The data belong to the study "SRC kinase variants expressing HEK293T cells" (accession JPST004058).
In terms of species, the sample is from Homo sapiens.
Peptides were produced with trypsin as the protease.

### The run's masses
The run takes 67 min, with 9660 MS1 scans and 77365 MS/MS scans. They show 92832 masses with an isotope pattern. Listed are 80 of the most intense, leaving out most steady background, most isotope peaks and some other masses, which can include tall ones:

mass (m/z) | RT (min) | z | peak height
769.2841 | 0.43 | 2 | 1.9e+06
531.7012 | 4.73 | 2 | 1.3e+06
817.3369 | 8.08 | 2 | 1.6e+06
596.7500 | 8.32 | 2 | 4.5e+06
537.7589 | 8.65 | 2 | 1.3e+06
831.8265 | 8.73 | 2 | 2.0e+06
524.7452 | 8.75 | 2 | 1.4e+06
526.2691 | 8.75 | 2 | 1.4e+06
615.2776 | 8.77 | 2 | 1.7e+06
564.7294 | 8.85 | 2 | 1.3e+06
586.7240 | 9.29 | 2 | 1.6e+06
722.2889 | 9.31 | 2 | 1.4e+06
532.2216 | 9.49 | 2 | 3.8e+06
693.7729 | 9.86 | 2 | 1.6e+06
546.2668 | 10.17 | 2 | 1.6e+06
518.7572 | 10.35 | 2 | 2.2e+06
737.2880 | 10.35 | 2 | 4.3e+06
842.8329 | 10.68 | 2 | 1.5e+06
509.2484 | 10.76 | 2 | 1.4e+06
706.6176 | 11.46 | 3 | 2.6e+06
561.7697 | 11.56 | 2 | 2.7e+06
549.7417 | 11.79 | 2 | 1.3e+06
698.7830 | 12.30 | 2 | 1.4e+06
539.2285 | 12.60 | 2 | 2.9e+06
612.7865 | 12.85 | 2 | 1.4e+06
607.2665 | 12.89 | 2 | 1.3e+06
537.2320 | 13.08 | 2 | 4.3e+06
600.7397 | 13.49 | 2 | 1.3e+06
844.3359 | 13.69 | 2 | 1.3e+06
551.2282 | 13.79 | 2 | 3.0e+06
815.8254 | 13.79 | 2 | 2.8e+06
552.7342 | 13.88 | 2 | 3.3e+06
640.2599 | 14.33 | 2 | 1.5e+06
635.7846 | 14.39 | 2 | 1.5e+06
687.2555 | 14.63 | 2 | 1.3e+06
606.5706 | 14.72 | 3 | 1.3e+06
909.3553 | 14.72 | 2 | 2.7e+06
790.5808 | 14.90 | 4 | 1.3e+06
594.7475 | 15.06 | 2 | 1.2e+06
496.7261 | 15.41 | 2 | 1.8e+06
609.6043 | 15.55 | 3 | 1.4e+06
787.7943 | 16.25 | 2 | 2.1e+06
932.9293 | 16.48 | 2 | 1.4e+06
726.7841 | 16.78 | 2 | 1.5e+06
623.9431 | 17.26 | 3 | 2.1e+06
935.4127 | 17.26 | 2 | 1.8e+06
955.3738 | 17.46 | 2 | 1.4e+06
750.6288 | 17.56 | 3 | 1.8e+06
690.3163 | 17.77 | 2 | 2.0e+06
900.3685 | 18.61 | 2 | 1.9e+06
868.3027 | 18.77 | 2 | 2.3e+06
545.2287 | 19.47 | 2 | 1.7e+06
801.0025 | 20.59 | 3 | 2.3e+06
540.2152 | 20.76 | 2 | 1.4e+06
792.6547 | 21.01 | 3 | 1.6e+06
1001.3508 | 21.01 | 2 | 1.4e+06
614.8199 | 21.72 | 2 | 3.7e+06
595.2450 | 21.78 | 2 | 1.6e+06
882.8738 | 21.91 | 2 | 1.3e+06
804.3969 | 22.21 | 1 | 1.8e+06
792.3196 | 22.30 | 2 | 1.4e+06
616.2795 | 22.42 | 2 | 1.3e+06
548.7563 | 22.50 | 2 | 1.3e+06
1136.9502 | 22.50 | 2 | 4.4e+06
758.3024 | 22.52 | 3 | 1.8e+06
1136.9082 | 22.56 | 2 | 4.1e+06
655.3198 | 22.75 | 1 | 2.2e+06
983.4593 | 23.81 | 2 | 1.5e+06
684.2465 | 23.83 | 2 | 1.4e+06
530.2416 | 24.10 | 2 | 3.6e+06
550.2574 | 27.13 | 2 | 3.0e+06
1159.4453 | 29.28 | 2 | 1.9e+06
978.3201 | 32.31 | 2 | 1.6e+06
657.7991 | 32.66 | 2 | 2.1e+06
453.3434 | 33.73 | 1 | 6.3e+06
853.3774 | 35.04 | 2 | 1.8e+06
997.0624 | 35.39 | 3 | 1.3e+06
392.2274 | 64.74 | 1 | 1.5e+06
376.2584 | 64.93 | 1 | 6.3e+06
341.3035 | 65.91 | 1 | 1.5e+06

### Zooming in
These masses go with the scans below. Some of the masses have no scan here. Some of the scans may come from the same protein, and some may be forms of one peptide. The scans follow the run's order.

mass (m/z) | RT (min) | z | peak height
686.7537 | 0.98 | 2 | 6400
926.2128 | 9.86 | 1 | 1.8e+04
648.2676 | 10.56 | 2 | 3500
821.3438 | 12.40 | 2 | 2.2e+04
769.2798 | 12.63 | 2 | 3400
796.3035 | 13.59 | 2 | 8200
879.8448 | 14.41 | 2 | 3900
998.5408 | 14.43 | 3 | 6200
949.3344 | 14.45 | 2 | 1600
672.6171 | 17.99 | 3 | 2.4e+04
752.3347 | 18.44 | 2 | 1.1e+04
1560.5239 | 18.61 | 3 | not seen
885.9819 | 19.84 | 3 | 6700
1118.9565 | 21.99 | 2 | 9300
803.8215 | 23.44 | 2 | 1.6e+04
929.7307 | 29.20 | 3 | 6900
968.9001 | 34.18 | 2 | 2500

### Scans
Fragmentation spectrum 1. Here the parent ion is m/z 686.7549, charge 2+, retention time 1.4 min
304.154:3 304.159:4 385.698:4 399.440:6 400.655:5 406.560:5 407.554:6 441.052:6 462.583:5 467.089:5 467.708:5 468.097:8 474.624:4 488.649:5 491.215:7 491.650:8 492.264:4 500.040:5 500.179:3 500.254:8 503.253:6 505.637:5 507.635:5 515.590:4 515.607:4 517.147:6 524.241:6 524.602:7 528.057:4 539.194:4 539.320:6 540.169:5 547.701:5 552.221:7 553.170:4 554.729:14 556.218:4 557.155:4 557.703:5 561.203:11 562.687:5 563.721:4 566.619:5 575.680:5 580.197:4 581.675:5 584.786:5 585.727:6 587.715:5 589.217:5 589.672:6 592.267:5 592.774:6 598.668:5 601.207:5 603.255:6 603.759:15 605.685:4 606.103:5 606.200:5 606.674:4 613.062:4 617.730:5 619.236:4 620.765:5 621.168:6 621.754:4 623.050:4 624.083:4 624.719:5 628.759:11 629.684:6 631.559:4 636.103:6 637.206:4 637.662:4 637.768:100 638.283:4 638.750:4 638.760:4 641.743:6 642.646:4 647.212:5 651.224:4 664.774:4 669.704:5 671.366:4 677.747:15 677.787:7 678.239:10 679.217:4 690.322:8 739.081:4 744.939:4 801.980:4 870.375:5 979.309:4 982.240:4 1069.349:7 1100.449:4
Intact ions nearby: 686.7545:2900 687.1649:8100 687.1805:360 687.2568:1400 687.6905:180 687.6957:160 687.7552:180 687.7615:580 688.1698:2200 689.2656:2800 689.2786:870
Best candidate: S(ph)PSSEDDRDER, probability 90%
From: Katanin p80 WD40 repeat-containing subunit B1 (KATNB1, Q9BVA0)
Peaks accounted for:
mz,ion
637.77,precursor-H3PO4^2
677.75,precursor-H2O^2
554.73,y9^2
678.24,precursor-NH3^2
690.32,y5
1069.35,b9
603.26,y10^2
304.16,y2

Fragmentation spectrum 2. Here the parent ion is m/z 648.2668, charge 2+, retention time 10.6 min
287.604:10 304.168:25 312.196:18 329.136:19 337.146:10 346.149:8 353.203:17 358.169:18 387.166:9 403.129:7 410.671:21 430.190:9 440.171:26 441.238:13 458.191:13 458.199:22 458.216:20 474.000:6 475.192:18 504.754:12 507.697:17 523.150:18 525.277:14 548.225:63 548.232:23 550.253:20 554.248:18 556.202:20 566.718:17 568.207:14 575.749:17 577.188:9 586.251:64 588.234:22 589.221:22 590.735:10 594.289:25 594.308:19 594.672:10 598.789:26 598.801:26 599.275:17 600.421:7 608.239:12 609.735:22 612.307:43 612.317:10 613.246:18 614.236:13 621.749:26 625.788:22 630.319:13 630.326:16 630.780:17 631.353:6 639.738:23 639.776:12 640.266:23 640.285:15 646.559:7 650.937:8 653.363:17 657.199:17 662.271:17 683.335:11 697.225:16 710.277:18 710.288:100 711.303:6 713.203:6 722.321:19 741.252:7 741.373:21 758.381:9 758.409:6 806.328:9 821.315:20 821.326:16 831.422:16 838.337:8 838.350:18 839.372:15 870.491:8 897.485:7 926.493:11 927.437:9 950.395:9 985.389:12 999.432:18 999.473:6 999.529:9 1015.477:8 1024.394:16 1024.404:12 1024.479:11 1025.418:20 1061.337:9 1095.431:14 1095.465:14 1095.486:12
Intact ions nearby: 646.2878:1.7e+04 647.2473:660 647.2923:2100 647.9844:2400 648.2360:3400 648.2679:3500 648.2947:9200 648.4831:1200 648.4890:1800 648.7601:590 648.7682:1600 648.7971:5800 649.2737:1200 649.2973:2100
Best candidate: AEAGEQPGT(ph)AER, probability 99%
From: Ribosomal RNA processing protein 1 homolog A (RRP1, P56182)
Peaks accounted for:
mz,ion
710.29,y6
586.25,b6
548.23,y10^2
612.31,y6-H3PO4
440.17,b5-H2O
410.67,y7-H2O^2
556.20,y4
821.32,y7-NH3
722.32,b8-H2O
358.17,y3-NH3
475.19,y8-H2O^2
613.25,y5
838.35,y7
599.28,precursor-H3PO4^2
1095.43,y10
458.19,b5
1024.40,y9

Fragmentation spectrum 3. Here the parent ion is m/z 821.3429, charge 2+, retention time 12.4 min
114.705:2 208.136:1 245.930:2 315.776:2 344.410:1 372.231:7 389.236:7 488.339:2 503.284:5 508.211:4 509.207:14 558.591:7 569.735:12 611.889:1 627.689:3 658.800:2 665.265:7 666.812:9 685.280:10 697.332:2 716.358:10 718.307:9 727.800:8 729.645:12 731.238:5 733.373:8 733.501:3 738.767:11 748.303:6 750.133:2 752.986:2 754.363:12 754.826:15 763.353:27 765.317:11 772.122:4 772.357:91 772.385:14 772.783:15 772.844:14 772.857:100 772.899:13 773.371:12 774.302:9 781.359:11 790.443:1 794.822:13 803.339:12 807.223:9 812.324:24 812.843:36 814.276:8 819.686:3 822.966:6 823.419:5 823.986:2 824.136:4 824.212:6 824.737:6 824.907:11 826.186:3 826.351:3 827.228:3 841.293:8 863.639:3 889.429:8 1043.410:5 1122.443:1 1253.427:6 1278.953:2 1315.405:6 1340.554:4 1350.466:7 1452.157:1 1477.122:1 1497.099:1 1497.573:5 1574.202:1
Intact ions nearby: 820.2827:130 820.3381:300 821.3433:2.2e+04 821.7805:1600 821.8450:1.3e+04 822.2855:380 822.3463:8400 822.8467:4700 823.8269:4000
Best candidate: STNSHQS(ph)STENELK, probability 45%; else S(ph)TNSHQSSTENELK, probability 25%; else STNSHQSS(ph)TENELK, probability 15%; else STNS(ph)HQSSTENELK, probability 5%
Same sequence; the site is what is uncertain.
From: R3H domain-containing protein 1 (R3HDM1, Q15032)
Peaks accounted for, taking the likeliest candidate:
mz,ion
772.36,precursor-H3PO4^2
812.84,precursor-NH3^2
812.32,precursor-H2O^2
509.21,b5-H2O
716.36,y6-NH3
718.31,y12-H2O^2
733.37,y6
889.43,y8-H3PO4
389.24,y3
748.30,b13^2
1253.43,b11
503.28,y4

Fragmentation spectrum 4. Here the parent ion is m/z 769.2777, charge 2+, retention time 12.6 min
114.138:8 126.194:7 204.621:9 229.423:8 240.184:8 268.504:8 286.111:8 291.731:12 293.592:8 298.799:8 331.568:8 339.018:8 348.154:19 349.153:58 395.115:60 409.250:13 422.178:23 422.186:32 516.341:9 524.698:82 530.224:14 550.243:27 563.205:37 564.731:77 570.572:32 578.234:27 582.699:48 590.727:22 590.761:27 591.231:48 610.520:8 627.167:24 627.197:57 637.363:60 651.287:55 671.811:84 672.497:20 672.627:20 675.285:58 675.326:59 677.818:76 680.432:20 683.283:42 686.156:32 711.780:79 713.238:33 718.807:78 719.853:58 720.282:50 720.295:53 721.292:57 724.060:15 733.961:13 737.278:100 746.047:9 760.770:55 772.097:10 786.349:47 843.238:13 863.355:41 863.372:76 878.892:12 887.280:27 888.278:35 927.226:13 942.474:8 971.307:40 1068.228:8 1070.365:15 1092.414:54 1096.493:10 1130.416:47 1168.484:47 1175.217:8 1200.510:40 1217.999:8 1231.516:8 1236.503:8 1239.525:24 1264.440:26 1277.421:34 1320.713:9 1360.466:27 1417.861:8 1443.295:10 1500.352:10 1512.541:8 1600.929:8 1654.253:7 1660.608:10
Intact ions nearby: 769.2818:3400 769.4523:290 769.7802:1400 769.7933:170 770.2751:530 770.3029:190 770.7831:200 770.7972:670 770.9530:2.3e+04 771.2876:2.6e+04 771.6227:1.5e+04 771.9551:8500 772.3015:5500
Best candidate: IM(ox)SC(cam)S(ph)PDTQC(cam)SR, probability 95%
From: (E3-independent) E2 ubiquitin-conjugating enzyme (UBE2O, Q9C0C9)
Peaks accounted for:
mz,ion
737.28,precursor-CH4SO^2
863.37,y7
651.29,y5
760.77,precursor-NH3^2
1092.41,y9-H3PO4
720.30,precursor-H3PO4^2
1277.42,y10
422.19,y3
550.24,y4
887.28,b7
1360.47,y11-CH4SO
348.15,b3

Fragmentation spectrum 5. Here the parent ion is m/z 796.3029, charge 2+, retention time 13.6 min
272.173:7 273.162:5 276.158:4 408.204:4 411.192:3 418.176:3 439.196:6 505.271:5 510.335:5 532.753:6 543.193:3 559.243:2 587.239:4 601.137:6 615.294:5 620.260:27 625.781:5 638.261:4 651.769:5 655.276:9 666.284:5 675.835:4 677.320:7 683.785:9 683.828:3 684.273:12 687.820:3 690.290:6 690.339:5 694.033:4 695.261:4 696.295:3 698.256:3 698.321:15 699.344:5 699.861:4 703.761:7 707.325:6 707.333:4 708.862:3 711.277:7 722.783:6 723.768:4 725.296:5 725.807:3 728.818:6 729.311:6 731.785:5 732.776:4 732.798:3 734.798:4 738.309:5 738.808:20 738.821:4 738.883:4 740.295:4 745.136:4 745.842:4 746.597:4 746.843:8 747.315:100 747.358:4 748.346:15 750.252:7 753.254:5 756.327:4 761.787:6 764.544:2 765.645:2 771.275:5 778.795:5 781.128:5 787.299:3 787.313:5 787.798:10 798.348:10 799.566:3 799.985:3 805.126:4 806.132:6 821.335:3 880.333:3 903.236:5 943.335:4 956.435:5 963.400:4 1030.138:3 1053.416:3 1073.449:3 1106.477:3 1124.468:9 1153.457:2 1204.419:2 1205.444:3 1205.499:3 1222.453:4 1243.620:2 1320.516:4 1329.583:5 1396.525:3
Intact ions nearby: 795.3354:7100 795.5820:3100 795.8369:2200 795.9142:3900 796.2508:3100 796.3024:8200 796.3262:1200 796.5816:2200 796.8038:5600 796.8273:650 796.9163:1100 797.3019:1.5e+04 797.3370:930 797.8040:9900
Best candidate: AGGSPASY(ph)HGSTS(ph)PR, probability 65%; else AGGS(ph)PASYHGSTS(ph)PR, probability 10%; else AGGSPASY(ph)HGS(ph)TSPR, probability 5%
Same sequence; the site is what is uncertain.
From: Isoform 2 of Epsin-2 (EPN2, O95208-2) (or a close relative), if the peptide is right
Peaks accounted for, taking the likeliest candidate:
mz,ion
747.32,precursor-H3PO4^2
684.27,y6
787.80,precursor-NH3^2
1124.47,y10-H3PO4
703.76,y12^2
272.17,y2
753.25,b8-H2O
771.28,b8
723.77,y13-NH3^2
1053.42,y9-H3PO4
787.30,precursor-H2O^2
821.34,y7
1204.42,y10-H2O

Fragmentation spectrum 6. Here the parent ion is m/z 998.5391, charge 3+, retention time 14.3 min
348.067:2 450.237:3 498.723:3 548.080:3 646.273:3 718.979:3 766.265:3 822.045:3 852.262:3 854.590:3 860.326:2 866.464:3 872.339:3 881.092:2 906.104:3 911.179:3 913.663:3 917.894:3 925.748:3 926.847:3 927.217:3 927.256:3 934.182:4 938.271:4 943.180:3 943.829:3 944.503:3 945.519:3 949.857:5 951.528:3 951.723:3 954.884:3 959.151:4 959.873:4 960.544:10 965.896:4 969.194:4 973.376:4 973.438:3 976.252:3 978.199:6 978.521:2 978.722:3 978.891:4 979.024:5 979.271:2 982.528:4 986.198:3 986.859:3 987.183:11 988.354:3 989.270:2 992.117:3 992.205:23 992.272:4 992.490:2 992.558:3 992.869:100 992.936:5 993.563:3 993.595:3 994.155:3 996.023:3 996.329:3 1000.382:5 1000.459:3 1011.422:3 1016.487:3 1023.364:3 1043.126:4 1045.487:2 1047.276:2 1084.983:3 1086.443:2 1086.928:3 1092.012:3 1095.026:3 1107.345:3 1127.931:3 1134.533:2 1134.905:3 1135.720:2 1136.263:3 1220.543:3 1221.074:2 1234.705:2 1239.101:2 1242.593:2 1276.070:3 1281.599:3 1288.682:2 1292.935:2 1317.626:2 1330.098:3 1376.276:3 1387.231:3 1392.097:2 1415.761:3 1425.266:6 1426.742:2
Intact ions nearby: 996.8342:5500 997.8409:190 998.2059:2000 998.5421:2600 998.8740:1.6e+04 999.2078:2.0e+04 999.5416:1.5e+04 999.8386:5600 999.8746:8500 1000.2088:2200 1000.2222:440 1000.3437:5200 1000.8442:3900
Best candidate: unidentified

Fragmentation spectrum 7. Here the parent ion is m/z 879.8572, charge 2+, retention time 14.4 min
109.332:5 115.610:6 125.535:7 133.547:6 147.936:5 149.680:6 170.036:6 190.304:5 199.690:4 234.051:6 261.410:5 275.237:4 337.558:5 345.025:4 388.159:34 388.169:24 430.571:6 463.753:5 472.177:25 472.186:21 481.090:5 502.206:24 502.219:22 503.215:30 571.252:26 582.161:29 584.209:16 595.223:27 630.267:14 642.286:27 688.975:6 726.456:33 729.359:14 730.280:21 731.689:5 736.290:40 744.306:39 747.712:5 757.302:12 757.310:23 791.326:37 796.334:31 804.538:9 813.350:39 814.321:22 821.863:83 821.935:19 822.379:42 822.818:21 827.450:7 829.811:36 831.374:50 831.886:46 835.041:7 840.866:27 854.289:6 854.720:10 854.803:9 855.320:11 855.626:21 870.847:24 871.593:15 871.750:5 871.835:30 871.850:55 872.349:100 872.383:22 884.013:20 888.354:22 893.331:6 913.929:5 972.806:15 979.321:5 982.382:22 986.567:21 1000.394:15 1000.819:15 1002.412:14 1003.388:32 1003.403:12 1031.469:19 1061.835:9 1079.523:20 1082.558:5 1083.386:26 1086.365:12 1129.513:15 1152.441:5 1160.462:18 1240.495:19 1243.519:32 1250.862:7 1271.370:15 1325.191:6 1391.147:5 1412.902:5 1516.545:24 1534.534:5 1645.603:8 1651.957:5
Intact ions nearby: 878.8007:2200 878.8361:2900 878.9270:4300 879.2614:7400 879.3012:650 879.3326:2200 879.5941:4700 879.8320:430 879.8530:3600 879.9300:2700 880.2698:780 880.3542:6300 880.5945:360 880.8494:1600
Best candidate: LC(cam)NNQEENDAVSS(ph)AK, probability 70%; else LC(cam)NNQEENDAVS(ph)SAK, probability 25%
Same sequence; the site is what is uncertain.
From: UPF0489 protein C5orf22 (C5orf22, Q49AR2)
Peaks accounted for, taking the likeliest candidate:
mz,ion
642.29,y6
571.25,y5
472.18,y4
388.17,b3
870.85,precursor-H2O^2
502.21,b4
757.31,y7
982.38,y9-H2O
814.32,y14-H2O^2
888.35,b7
1031.47,y10-H3PO4
1240.50,y11-NH3
1000.39,y9
630.27,b5
1002.41,b8
1645.60,y14

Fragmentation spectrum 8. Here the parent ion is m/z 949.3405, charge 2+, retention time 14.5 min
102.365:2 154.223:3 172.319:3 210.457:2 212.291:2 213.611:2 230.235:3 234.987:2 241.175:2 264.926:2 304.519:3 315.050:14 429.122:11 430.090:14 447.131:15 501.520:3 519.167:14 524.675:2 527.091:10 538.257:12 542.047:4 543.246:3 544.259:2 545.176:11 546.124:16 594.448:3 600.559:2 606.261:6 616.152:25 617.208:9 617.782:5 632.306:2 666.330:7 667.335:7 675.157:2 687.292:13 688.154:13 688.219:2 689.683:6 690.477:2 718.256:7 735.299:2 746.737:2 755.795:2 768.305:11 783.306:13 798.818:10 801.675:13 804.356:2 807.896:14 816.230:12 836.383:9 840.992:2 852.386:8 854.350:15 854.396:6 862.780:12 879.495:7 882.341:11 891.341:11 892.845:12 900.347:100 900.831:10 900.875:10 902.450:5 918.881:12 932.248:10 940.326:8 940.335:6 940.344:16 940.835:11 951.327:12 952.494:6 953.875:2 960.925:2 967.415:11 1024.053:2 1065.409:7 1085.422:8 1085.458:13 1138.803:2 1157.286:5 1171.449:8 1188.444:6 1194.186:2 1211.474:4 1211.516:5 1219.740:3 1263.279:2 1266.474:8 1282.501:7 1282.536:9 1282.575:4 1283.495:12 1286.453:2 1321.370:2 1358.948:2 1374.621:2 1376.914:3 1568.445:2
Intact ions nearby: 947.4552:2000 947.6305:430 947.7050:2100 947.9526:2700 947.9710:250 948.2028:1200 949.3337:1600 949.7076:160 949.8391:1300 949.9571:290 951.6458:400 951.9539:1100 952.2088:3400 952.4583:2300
Best candidate: LHSAEQDADDEAADDT(ph)D, probability 99%
From: (E3-independent) E2 ubiquitin-conjugating enzyme (UBE2O, Q9C0C9)
Peaks accounted for:
mz,ion
900.35,precursor-H3PO4^2
616.15,y5
447.13,y4-H3PO4
430.09,y3
783.31,b15-H2O^2
538.26,b5
816.23,y7
940.84,precursor-NH3^2
967.42,b9
940.33,precursor-H2O^2
852.39,b8
1282.50,b12
1065.41,b10-NH3
718.26,y7-H3PO4
666.33,b6
1211.47,b11

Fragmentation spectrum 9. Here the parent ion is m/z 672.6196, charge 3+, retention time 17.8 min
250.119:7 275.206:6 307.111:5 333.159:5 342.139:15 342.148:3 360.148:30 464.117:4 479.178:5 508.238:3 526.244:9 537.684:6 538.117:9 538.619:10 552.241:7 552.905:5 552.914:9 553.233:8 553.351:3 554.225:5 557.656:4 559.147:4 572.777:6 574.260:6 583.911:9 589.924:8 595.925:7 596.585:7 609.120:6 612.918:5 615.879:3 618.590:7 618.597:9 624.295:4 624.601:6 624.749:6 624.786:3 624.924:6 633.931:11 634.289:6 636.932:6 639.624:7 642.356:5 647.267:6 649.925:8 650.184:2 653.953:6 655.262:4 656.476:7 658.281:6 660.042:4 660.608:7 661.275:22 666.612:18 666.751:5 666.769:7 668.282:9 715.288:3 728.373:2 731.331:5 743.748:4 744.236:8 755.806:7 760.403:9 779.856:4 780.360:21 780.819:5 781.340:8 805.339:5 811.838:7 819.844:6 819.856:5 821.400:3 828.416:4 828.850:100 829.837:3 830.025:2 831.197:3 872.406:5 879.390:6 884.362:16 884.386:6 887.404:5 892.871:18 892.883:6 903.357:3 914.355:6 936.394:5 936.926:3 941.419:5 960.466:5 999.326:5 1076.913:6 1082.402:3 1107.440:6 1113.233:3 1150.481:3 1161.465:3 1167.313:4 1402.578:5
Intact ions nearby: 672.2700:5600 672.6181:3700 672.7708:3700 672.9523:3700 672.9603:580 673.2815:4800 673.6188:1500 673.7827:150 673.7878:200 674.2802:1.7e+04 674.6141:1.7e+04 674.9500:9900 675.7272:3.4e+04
Best candidate: GSSQPNLSTSHS(ph)EQEYGK, probability 45%; else GSSQPNLSTS(ph)HSEQEYGK, probability 25%; else GSSQPNLST(ph)SHSEQEYGK, probability 10%; else GSSQPNLS(ph)TSHSEQEYGK, probability 5%
Same sequence; the site is what is uncertain.
From: Isoform 2 of Epsin-2 (EPN2, O95208-2) (or a close relative)
Peaks accounted for, taking the likeliest candidate:
mz,ion
828.85,y14^2
360.15,b4
666.61,precursor-H2O^3
884.36,y15-NH3^2
342.14,b4-H2O
553.23,b6-H2O
819.84,y14-H2O^2
892.88,y15^2
574.26,y10-H3PO4^2
731.33,y13-H3PO4^2
872.41,b9
887.40,y16-H3PO4^2
666.75,y11^2
936.39,y16^2
554.23,b6-NH3
941.42,b10-H2O
779.86,y14-H3PO4^2
624.30,y5

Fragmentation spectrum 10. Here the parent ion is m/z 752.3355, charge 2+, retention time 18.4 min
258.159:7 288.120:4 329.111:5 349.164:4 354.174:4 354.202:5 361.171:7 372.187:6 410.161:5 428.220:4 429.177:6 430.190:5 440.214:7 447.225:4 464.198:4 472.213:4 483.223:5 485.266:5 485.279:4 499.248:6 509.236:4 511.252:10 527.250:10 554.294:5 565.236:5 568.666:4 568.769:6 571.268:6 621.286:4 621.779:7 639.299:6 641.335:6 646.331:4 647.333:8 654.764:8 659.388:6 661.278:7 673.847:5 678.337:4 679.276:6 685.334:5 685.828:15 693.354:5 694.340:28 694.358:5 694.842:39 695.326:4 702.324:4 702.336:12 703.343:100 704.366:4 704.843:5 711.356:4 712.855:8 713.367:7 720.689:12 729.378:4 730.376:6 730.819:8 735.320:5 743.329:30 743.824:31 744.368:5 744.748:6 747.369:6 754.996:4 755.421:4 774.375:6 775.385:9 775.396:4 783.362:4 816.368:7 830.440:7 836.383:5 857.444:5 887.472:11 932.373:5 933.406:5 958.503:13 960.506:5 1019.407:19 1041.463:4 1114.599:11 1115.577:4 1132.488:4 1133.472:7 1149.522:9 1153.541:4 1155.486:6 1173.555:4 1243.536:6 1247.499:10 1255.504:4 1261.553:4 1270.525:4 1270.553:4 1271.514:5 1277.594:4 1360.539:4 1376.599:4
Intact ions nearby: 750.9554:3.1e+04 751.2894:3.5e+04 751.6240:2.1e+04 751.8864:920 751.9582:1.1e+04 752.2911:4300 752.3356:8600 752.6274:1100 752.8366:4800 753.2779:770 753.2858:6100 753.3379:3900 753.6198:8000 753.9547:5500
Best candidate: KQDLSS(ph)SLTDDSK, probability 35%; else KQDLSSS(ph)LTDDSK, probability 35%; else KQDLS(ph)SSLTDDSK, probability 25%
Same sequence; the site is what is uncertain.
From: Dual E2 ubiquitin-conjugating enzyme/E3 ubiquitin-protein ligase BIRC6 (BIRC6, Q9NR09)
Peaks accounted for, taking the likeliest candidate:
mz,ion
703.34,precursor-H3PO4^2
743.82,precursor-NH3^2
743.33,precursor-H2O^2
1019.41,y9
1247.50,y11
1149.52,y11-H3PO4
639.30,y12-H3PO4^2
641.34,b6-H3PO4
1155.49,b10
372.19,b3
679.28,b12^2
932.37,y8
565.24,y5
485.27,b4
554.29,b5-H2O
678.34,y6
354.17,b3-H2O
464.20,y4
1270.53,b11
1132.49,y10
1277.59,y12-H3PO4

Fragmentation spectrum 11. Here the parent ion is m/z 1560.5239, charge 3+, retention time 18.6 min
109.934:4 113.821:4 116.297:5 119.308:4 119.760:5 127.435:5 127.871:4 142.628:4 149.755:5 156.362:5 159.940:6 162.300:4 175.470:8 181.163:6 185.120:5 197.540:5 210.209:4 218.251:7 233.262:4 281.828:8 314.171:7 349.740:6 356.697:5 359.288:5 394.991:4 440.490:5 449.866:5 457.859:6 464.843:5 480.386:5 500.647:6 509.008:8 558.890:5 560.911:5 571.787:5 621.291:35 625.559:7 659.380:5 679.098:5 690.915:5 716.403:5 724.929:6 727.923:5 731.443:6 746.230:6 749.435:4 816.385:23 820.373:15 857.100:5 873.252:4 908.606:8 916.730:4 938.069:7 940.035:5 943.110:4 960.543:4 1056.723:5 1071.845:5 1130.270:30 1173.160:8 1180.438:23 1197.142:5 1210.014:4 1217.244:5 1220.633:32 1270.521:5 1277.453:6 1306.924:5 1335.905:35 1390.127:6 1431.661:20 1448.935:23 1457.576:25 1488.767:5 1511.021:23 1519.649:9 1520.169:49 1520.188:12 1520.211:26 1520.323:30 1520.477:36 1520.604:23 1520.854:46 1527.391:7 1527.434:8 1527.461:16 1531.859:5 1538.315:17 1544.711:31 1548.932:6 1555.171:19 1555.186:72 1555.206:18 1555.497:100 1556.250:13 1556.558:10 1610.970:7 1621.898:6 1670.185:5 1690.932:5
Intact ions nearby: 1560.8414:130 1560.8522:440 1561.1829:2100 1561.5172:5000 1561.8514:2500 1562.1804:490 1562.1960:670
Best candidate: no reliable match

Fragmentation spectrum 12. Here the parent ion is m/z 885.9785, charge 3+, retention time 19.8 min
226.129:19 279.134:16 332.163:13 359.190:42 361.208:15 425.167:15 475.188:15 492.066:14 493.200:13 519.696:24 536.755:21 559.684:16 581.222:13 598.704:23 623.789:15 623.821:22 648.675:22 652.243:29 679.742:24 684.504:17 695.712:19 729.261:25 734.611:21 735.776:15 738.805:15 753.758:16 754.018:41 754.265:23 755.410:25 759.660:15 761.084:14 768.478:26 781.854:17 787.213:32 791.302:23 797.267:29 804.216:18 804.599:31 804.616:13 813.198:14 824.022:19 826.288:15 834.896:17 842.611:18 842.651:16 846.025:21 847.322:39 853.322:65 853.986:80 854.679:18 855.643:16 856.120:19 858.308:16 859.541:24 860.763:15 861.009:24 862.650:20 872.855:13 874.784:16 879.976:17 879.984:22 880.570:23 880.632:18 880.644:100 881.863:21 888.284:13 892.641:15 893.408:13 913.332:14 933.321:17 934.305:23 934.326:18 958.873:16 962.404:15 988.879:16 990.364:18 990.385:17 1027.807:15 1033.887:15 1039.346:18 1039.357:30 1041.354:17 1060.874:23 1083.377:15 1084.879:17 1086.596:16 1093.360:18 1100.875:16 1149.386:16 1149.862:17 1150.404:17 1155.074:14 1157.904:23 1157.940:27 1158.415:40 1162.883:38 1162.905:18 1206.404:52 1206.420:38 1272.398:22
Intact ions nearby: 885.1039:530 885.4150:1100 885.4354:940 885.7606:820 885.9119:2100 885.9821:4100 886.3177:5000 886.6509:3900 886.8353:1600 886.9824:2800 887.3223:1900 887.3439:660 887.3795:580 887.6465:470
Best candidate: IMSC(cam)SPDTQC(cam)S(ph)RDHS(ph)MEDPDK, probability 65%; else IMSC(cam)SPDT(ph)QC(cam)SRDHS(ph)MEDPDK, probability 15%; else IMSC(cam)SPDT(ph)QC(cam)S(ph)RDHSMEDPDK, probability 10%
Same sequence; the site is what is uncertain.
From: (E3-independent) E2 ubiquitin-conjugating enzyme (UBE2O, Q9C0C9)
Peaks accounted for, taking the likeliest candidate:
mz,ion
853.32,precursor-H3PO4^3
1206.40,y19^2
359.19,y3
1206.42,b20-H3PO4^2
1162.88,y18^2
804.60,y19^3
1039.36,y16^2
791.30,b7
990.36,y16-H3PO4^2
879.98,precursor-H2O^3
933.32,y14^2
1149.39,b18^2
1033.89,y17-H3PO4^2
332.16,b3

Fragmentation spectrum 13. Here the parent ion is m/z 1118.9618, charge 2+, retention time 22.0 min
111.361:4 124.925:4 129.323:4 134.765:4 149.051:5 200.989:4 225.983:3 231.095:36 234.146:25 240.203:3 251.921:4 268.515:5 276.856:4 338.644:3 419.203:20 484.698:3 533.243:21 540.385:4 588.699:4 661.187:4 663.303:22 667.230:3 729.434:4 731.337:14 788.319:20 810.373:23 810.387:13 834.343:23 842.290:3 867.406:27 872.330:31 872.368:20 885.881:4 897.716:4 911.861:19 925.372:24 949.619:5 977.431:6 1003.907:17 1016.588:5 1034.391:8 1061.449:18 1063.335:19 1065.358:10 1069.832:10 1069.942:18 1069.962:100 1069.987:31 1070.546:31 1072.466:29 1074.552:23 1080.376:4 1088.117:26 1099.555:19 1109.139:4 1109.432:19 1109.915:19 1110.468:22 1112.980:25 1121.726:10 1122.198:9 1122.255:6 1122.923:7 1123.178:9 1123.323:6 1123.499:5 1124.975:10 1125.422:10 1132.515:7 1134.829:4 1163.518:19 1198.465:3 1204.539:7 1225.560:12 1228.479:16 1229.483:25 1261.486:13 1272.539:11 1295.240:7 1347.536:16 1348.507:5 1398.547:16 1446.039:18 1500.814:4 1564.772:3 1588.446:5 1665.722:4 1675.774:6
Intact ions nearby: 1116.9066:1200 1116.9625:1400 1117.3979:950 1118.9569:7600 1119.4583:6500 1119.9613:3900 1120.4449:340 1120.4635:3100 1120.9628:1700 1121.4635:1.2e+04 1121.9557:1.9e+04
Best candidate: TESVTSGPMSPEGS(ph)PSKS(ph)PSK, probability 55%; else TESVTSGPMSPEGS(ph)PSKSPS(ph)K, probability 15%; else TESVTSGPMSPEGS(ph)PS(ph)KSPSK, probability 10%
Same sequence; the site is what is uncertain.
From: Beta-adducin (ADD2, P35612)
Peaks accounted for, taking the likeliest candidate:
mz,ion
1069.96,precursor-H3PO4^2
231.10,b2
234.15,y2
810.37,y7
533.24,y10-H3PO4^2
788.32,y14^2
872.37,b9-H2O
1003.91,y19^2
1347.54,y12
1034.39,y9
977.43,b10

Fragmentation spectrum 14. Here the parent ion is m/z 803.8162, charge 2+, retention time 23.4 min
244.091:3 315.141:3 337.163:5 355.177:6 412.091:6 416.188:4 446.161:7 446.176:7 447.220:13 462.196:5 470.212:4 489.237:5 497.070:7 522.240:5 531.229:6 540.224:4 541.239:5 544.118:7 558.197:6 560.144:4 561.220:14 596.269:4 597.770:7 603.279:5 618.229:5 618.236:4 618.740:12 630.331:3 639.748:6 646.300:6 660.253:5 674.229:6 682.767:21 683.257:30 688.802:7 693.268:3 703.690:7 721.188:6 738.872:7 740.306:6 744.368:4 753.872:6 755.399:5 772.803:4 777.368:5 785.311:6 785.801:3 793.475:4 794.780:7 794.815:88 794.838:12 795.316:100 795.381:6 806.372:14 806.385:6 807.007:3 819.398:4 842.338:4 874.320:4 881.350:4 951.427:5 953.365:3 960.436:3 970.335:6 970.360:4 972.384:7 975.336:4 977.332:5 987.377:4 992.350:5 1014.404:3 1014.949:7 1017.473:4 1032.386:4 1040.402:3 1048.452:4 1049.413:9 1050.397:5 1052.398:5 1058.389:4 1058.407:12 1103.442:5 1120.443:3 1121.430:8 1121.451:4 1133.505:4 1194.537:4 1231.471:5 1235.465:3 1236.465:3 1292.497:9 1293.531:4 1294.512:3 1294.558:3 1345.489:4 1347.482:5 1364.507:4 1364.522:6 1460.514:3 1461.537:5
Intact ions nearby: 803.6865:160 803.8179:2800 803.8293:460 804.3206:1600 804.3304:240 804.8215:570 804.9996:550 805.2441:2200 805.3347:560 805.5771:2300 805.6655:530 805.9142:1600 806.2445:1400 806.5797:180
Best candidate: NEAFSSEDS(ph)LGENK, probability 80%; else NEAFSS(ph)EDSLGENK, probability 15%
Same sequence; the site is what is uncertain.
From: N-acetyltransferase ESCO2 (ESCO2, Q56NI9)
Peaks accounted for, taking the likeliest candidate:
mz,ion
795.32,precursor-H2O^2 M+1
794.82,precursor-H2O^2
447.22,y4
1058.41,y9
1292.50,y11
597.77,y11-H3PO4^2
462.20,b4
953.37,y8-H2O
244.09,b2
1460.51,b13

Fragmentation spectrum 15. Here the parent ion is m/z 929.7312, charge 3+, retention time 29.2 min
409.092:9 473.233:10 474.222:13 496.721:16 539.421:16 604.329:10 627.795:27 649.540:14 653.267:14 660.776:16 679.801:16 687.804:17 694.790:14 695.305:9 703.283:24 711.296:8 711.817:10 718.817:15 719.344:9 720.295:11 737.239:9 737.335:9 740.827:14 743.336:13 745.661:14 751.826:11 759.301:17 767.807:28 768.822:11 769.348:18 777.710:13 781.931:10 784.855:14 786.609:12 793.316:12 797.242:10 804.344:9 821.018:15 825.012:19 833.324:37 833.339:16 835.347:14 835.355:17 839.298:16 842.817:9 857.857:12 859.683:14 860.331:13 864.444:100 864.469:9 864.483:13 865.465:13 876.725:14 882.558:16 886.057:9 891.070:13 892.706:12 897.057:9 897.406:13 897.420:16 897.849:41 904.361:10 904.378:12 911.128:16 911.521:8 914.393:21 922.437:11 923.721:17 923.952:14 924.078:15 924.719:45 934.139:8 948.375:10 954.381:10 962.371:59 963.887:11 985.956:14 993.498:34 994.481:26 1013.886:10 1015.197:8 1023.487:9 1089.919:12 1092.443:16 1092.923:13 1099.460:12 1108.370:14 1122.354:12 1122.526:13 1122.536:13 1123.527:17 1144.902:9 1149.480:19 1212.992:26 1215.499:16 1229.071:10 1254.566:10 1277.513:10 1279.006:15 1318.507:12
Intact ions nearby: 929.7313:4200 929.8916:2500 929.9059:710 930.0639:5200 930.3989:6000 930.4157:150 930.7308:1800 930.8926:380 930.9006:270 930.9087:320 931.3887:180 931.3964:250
Best candidate: LPQQDHTTTTDS(ph)EMEEPYLQESK, probability 30%; else LPQQDHT(ph)TTTDSEMEEPYLQESK, probability 20%; else LPQQDHTT(ph)TTDSEMEEPYLQESK, probability 15%; else LPQQDHTTT(ph)TDSEMEEPYLQESK, probability 15%
Same sequence; the site is what is uncertain.
From: Polyhomeotic-like protein 2 (PHC2, Q8IXK0), if the peptide is right
Peaks accounted for, taking the likeliest candidate:
mz,ion
864.44,y7
962.37,b16^2
897.85,b15^2
833.32,b14^2
993.50,y8
767.81,b13^2
1212.99,b20^2
703.28,b12^2
759.30,b13-NH3^2
1123.53,b10
923.72,precursor-H2O^3
1092.44,b18^2
718.82,b13-H3PO4^2
859.68,y21^3
474.22,y4-NH3
1122.54,y9
604.33,y5
473.23,y4-H2O
1277.51,b21^2
897.06,precursor-H3PO4^3
719.34,b6

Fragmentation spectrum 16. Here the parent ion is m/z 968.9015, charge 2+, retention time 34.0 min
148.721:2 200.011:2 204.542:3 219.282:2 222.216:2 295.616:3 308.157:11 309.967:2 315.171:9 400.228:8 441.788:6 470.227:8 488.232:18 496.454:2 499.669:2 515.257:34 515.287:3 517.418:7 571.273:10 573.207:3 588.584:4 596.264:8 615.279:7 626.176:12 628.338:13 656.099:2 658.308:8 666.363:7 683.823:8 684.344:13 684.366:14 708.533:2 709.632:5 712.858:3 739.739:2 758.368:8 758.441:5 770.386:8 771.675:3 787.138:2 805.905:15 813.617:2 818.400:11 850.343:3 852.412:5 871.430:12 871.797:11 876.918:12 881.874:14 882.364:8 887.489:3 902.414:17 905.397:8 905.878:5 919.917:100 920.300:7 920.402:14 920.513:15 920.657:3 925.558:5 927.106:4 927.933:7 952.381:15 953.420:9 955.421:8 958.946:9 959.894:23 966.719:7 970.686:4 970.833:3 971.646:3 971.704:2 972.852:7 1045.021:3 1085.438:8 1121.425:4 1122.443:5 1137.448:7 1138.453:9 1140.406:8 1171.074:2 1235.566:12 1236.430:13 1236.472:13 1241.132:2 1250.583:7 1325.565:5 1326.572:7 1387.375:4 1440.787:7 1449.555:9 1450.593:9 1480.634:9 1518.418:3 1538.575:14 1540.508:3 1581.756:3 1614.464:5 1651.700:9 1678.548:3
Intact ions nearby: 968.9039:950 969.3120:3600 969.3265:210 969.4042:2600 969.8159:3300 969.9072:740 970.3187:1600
Best candidate: SSLAETLDS(ph)TGS(ph)LDPQR, probability 45%; else SSLAETLDS(ph)T(ph)GSLDPQR, probability 30%; else SSLAET(ph)LDSTGS(ph)LDPQR, probability 10%; else SSLAET(ph)LDST(ph)GSLDPQR, probability 5%
Same sequence; the site is what is uncertain.
From: Solute carrier family 23 member 2 (SLC23A2, Q9UGH3)
Peaks accounted for, taking the likeliest candidate:
mz,ion
919.92,precursor-H3PO4^2
515.26,y4
959.89,precursor-H2O^2
488.23,b5
881.87,y15^2
628.34,y5
571.27,b6-H2O
953.42,y8
1449.56,y12
1480.63,y13-H3PO4
1138.45,y10-H3PO4 M+1
400.23,y3
1085.44,b10
470.23,b5-H2O
1137.45,y10-H3PO4

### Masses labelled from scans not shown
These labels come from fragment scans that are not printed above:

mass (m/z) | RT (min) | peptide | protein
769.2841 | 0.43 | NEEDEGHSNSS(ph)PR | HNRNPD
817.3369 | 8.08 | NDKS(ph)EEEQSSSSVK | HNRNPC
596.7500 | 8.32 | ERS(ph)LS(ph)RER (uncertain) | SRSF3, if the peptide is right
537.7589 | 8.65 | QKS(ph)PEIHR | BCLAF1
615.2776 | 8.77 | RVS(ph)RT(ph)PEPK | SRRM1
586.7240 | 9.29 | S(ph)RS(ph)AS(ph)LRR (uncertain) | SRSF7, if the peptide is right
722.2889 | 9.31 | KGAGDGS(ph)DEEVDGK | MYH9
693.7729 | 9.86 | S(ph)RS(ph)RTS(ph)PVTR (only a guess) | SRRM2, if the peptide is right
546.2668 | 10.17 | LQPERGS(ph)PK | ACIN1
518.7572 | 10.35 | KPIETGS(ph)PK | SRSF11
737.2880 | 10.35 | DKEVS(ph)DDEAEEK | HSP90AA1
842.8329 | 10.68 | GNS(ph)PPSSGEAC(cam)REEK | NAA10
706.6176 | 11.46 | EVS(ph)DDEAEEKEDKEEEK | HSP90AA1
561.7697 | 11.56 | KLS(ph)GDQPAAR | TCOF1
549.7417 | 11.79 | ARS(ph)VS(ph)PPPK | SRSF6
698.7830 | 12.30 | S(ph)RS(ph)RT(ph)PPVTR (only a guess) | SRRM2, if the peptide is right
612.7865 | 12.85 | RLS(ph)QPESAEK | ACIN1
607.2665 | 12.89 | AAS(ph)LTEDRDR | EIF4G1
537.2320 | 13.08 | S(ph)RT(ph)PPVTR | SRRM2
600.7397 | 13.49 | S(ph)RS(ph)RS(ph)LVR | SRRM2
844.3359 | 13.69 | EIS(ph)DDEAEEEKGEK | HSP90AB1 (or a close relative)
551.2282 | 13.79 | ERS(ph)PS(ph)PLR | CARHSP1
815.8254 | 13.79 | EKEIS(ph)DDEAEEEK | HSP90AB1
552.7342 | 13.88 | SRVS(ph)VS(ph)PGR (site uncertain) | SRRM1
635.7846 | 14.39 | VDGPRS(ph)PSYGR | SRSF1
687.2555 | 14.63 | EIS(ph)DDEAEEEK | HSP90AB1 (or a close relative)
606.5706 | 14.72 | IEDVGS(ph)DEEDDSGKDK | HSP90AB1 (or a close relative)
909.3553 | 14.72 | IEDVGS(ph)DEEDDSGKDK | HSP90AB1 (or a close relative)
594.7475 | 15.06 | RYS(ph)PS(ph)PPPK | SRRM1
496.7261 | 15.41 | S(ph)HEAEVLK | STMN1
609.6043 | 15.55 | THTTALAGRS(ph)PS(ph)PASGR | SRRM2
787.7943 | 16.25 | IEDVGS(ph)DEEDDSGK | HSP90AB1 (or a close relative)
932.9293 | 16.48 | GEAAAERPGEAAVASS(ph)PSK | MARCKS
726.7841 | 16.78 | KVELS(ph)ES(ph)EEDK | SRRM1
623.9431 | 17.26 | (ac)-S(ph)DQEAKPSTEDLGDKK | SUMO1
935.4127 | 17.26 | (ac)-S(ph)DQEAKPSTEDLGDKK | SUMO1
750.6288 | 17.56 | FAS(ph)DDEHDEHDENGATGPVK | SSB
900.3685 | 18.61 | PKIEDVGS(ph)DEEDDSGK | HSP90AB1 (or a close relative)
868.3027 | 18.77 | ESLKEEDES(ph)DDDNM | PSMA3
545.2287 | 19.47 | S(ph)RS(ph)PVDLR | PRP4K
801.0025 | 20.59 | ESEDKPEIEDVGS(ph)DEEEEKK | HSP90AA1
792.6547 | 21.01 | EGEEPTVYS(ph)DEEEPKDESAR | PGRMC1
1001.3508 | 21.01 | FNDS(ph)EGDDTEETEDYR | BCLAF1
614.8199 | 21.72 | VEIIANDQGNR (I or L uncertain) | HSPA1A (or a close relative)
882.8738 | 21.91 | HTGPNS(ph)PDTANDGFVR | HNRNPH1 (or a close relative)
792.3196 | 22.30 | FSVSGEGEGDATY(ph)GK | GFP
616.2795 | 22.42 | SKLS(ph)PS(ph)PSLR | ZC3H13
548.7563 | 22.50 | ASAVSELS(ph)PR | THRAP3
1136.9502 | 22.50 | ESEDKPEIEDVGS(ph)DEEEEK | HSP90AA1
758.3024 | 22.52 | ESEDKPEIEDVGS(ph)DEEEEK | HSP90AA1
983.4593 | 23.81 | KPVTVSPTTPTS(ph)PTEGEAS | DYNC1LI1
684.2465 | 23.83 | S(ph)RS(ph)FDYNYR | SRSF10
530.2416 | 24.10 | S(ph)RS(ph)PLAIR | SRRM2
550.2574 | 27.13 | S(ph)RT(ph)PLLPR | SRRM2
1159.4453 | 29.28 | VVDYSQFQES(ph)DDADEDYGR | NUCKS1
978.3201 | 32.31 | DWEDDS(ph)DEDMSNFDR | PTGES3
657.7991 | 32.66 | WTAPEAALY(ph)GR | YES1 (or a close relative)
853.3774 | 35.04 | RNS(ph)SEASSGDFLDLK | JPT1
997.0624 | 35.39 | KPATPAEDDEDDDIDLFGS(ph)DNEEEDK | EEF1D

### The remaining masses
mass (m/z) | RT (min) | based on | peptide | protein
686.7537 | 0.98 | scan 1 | S(ph)PSSEDDRDER | KATNB1
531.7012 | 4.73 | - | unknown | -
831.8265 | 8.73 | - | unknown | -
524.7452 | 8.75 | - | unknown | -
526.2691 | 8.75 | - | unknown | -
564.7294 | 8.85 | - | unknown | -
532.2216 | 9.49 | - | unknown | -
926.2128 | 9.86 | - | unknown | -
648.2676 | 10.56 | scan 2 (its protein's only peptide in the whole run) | AEAGEQPGT(ph)AER | RRP1 (rests on one peptide)
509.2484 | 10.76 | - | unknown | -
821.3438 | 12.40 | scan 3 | STNSHQS(ph)STENELK (site uncertain) | R3HDM1
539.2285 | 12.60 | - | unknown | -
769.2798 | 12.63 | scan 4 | IM(ox)SC(cam)S(ph)PDTQC(cam)SR | UBE2O
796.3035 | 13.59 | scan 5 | AGGSPASY(ph)HGSTS(ph)PR (uncertain) | EPN2 (or a close relative), if the peptide is right
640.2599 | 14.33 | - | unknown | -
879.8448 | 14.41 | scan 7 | LC(cam)NNQEENDAVSS(ph)AK (site uncertain) | C5orf22
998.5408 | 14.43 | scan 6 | unknown | -
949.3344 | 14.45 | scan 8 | LHSAEQDADDEAADDT(ph)D | UBE2O
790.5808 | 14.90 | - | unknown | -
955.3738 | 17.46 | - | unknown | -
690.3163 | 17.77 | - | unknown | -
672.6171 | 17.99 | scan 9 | GSSQPNLSTSHS(ph)EQEYGK (site uncertain) | EPN2 (or a close relative)
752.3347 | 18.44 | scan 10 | KQDLSS(ph)SLTDDSK (site uncertain) | BIRC6
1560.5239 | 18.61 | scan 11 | unknown | -
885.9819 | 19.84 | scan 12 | IMSC(cam)SPDTQC(cam)S(ph)RDHS(ph)MEDPDK (site uncertain) | UBE2O
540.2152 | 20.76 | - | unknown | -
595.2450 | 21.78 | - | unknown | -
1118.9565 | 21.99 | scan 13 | TESVTSGPMSPEGS(ph)PSKS(ph)PSK (site uncertain) | ADD2
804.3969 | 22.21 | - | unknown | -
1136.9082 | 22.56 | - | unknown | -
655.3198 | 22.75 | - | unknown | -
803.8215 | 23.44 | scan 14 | NEAFSSEDS(ph)LGENK (site uncertain) | ESCO2
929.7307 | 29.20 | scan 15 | LPQQDHTTTTDS(ph)EMEEPYLQESK (only a guess) | PHC2, if the peptide is right
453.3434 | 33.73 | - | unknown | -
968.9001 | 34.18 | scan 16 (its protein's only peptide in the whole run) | SSLAETLDS(ph)TGS(ph)LDPQR (site uncertain) | SLC23A2 (rests on one peptide)
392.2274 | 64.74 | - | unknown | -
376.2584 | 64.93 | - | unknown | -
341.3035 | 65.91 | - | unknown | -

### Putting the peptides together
- Scans 4, 8 and 12: 3 peptides of (E3-independent) E2 ubiquitin-conjugating enzyme (UBE2O, Q9C0C9). These scans cover residues 397-417 and 473-489 of its 1292 residues.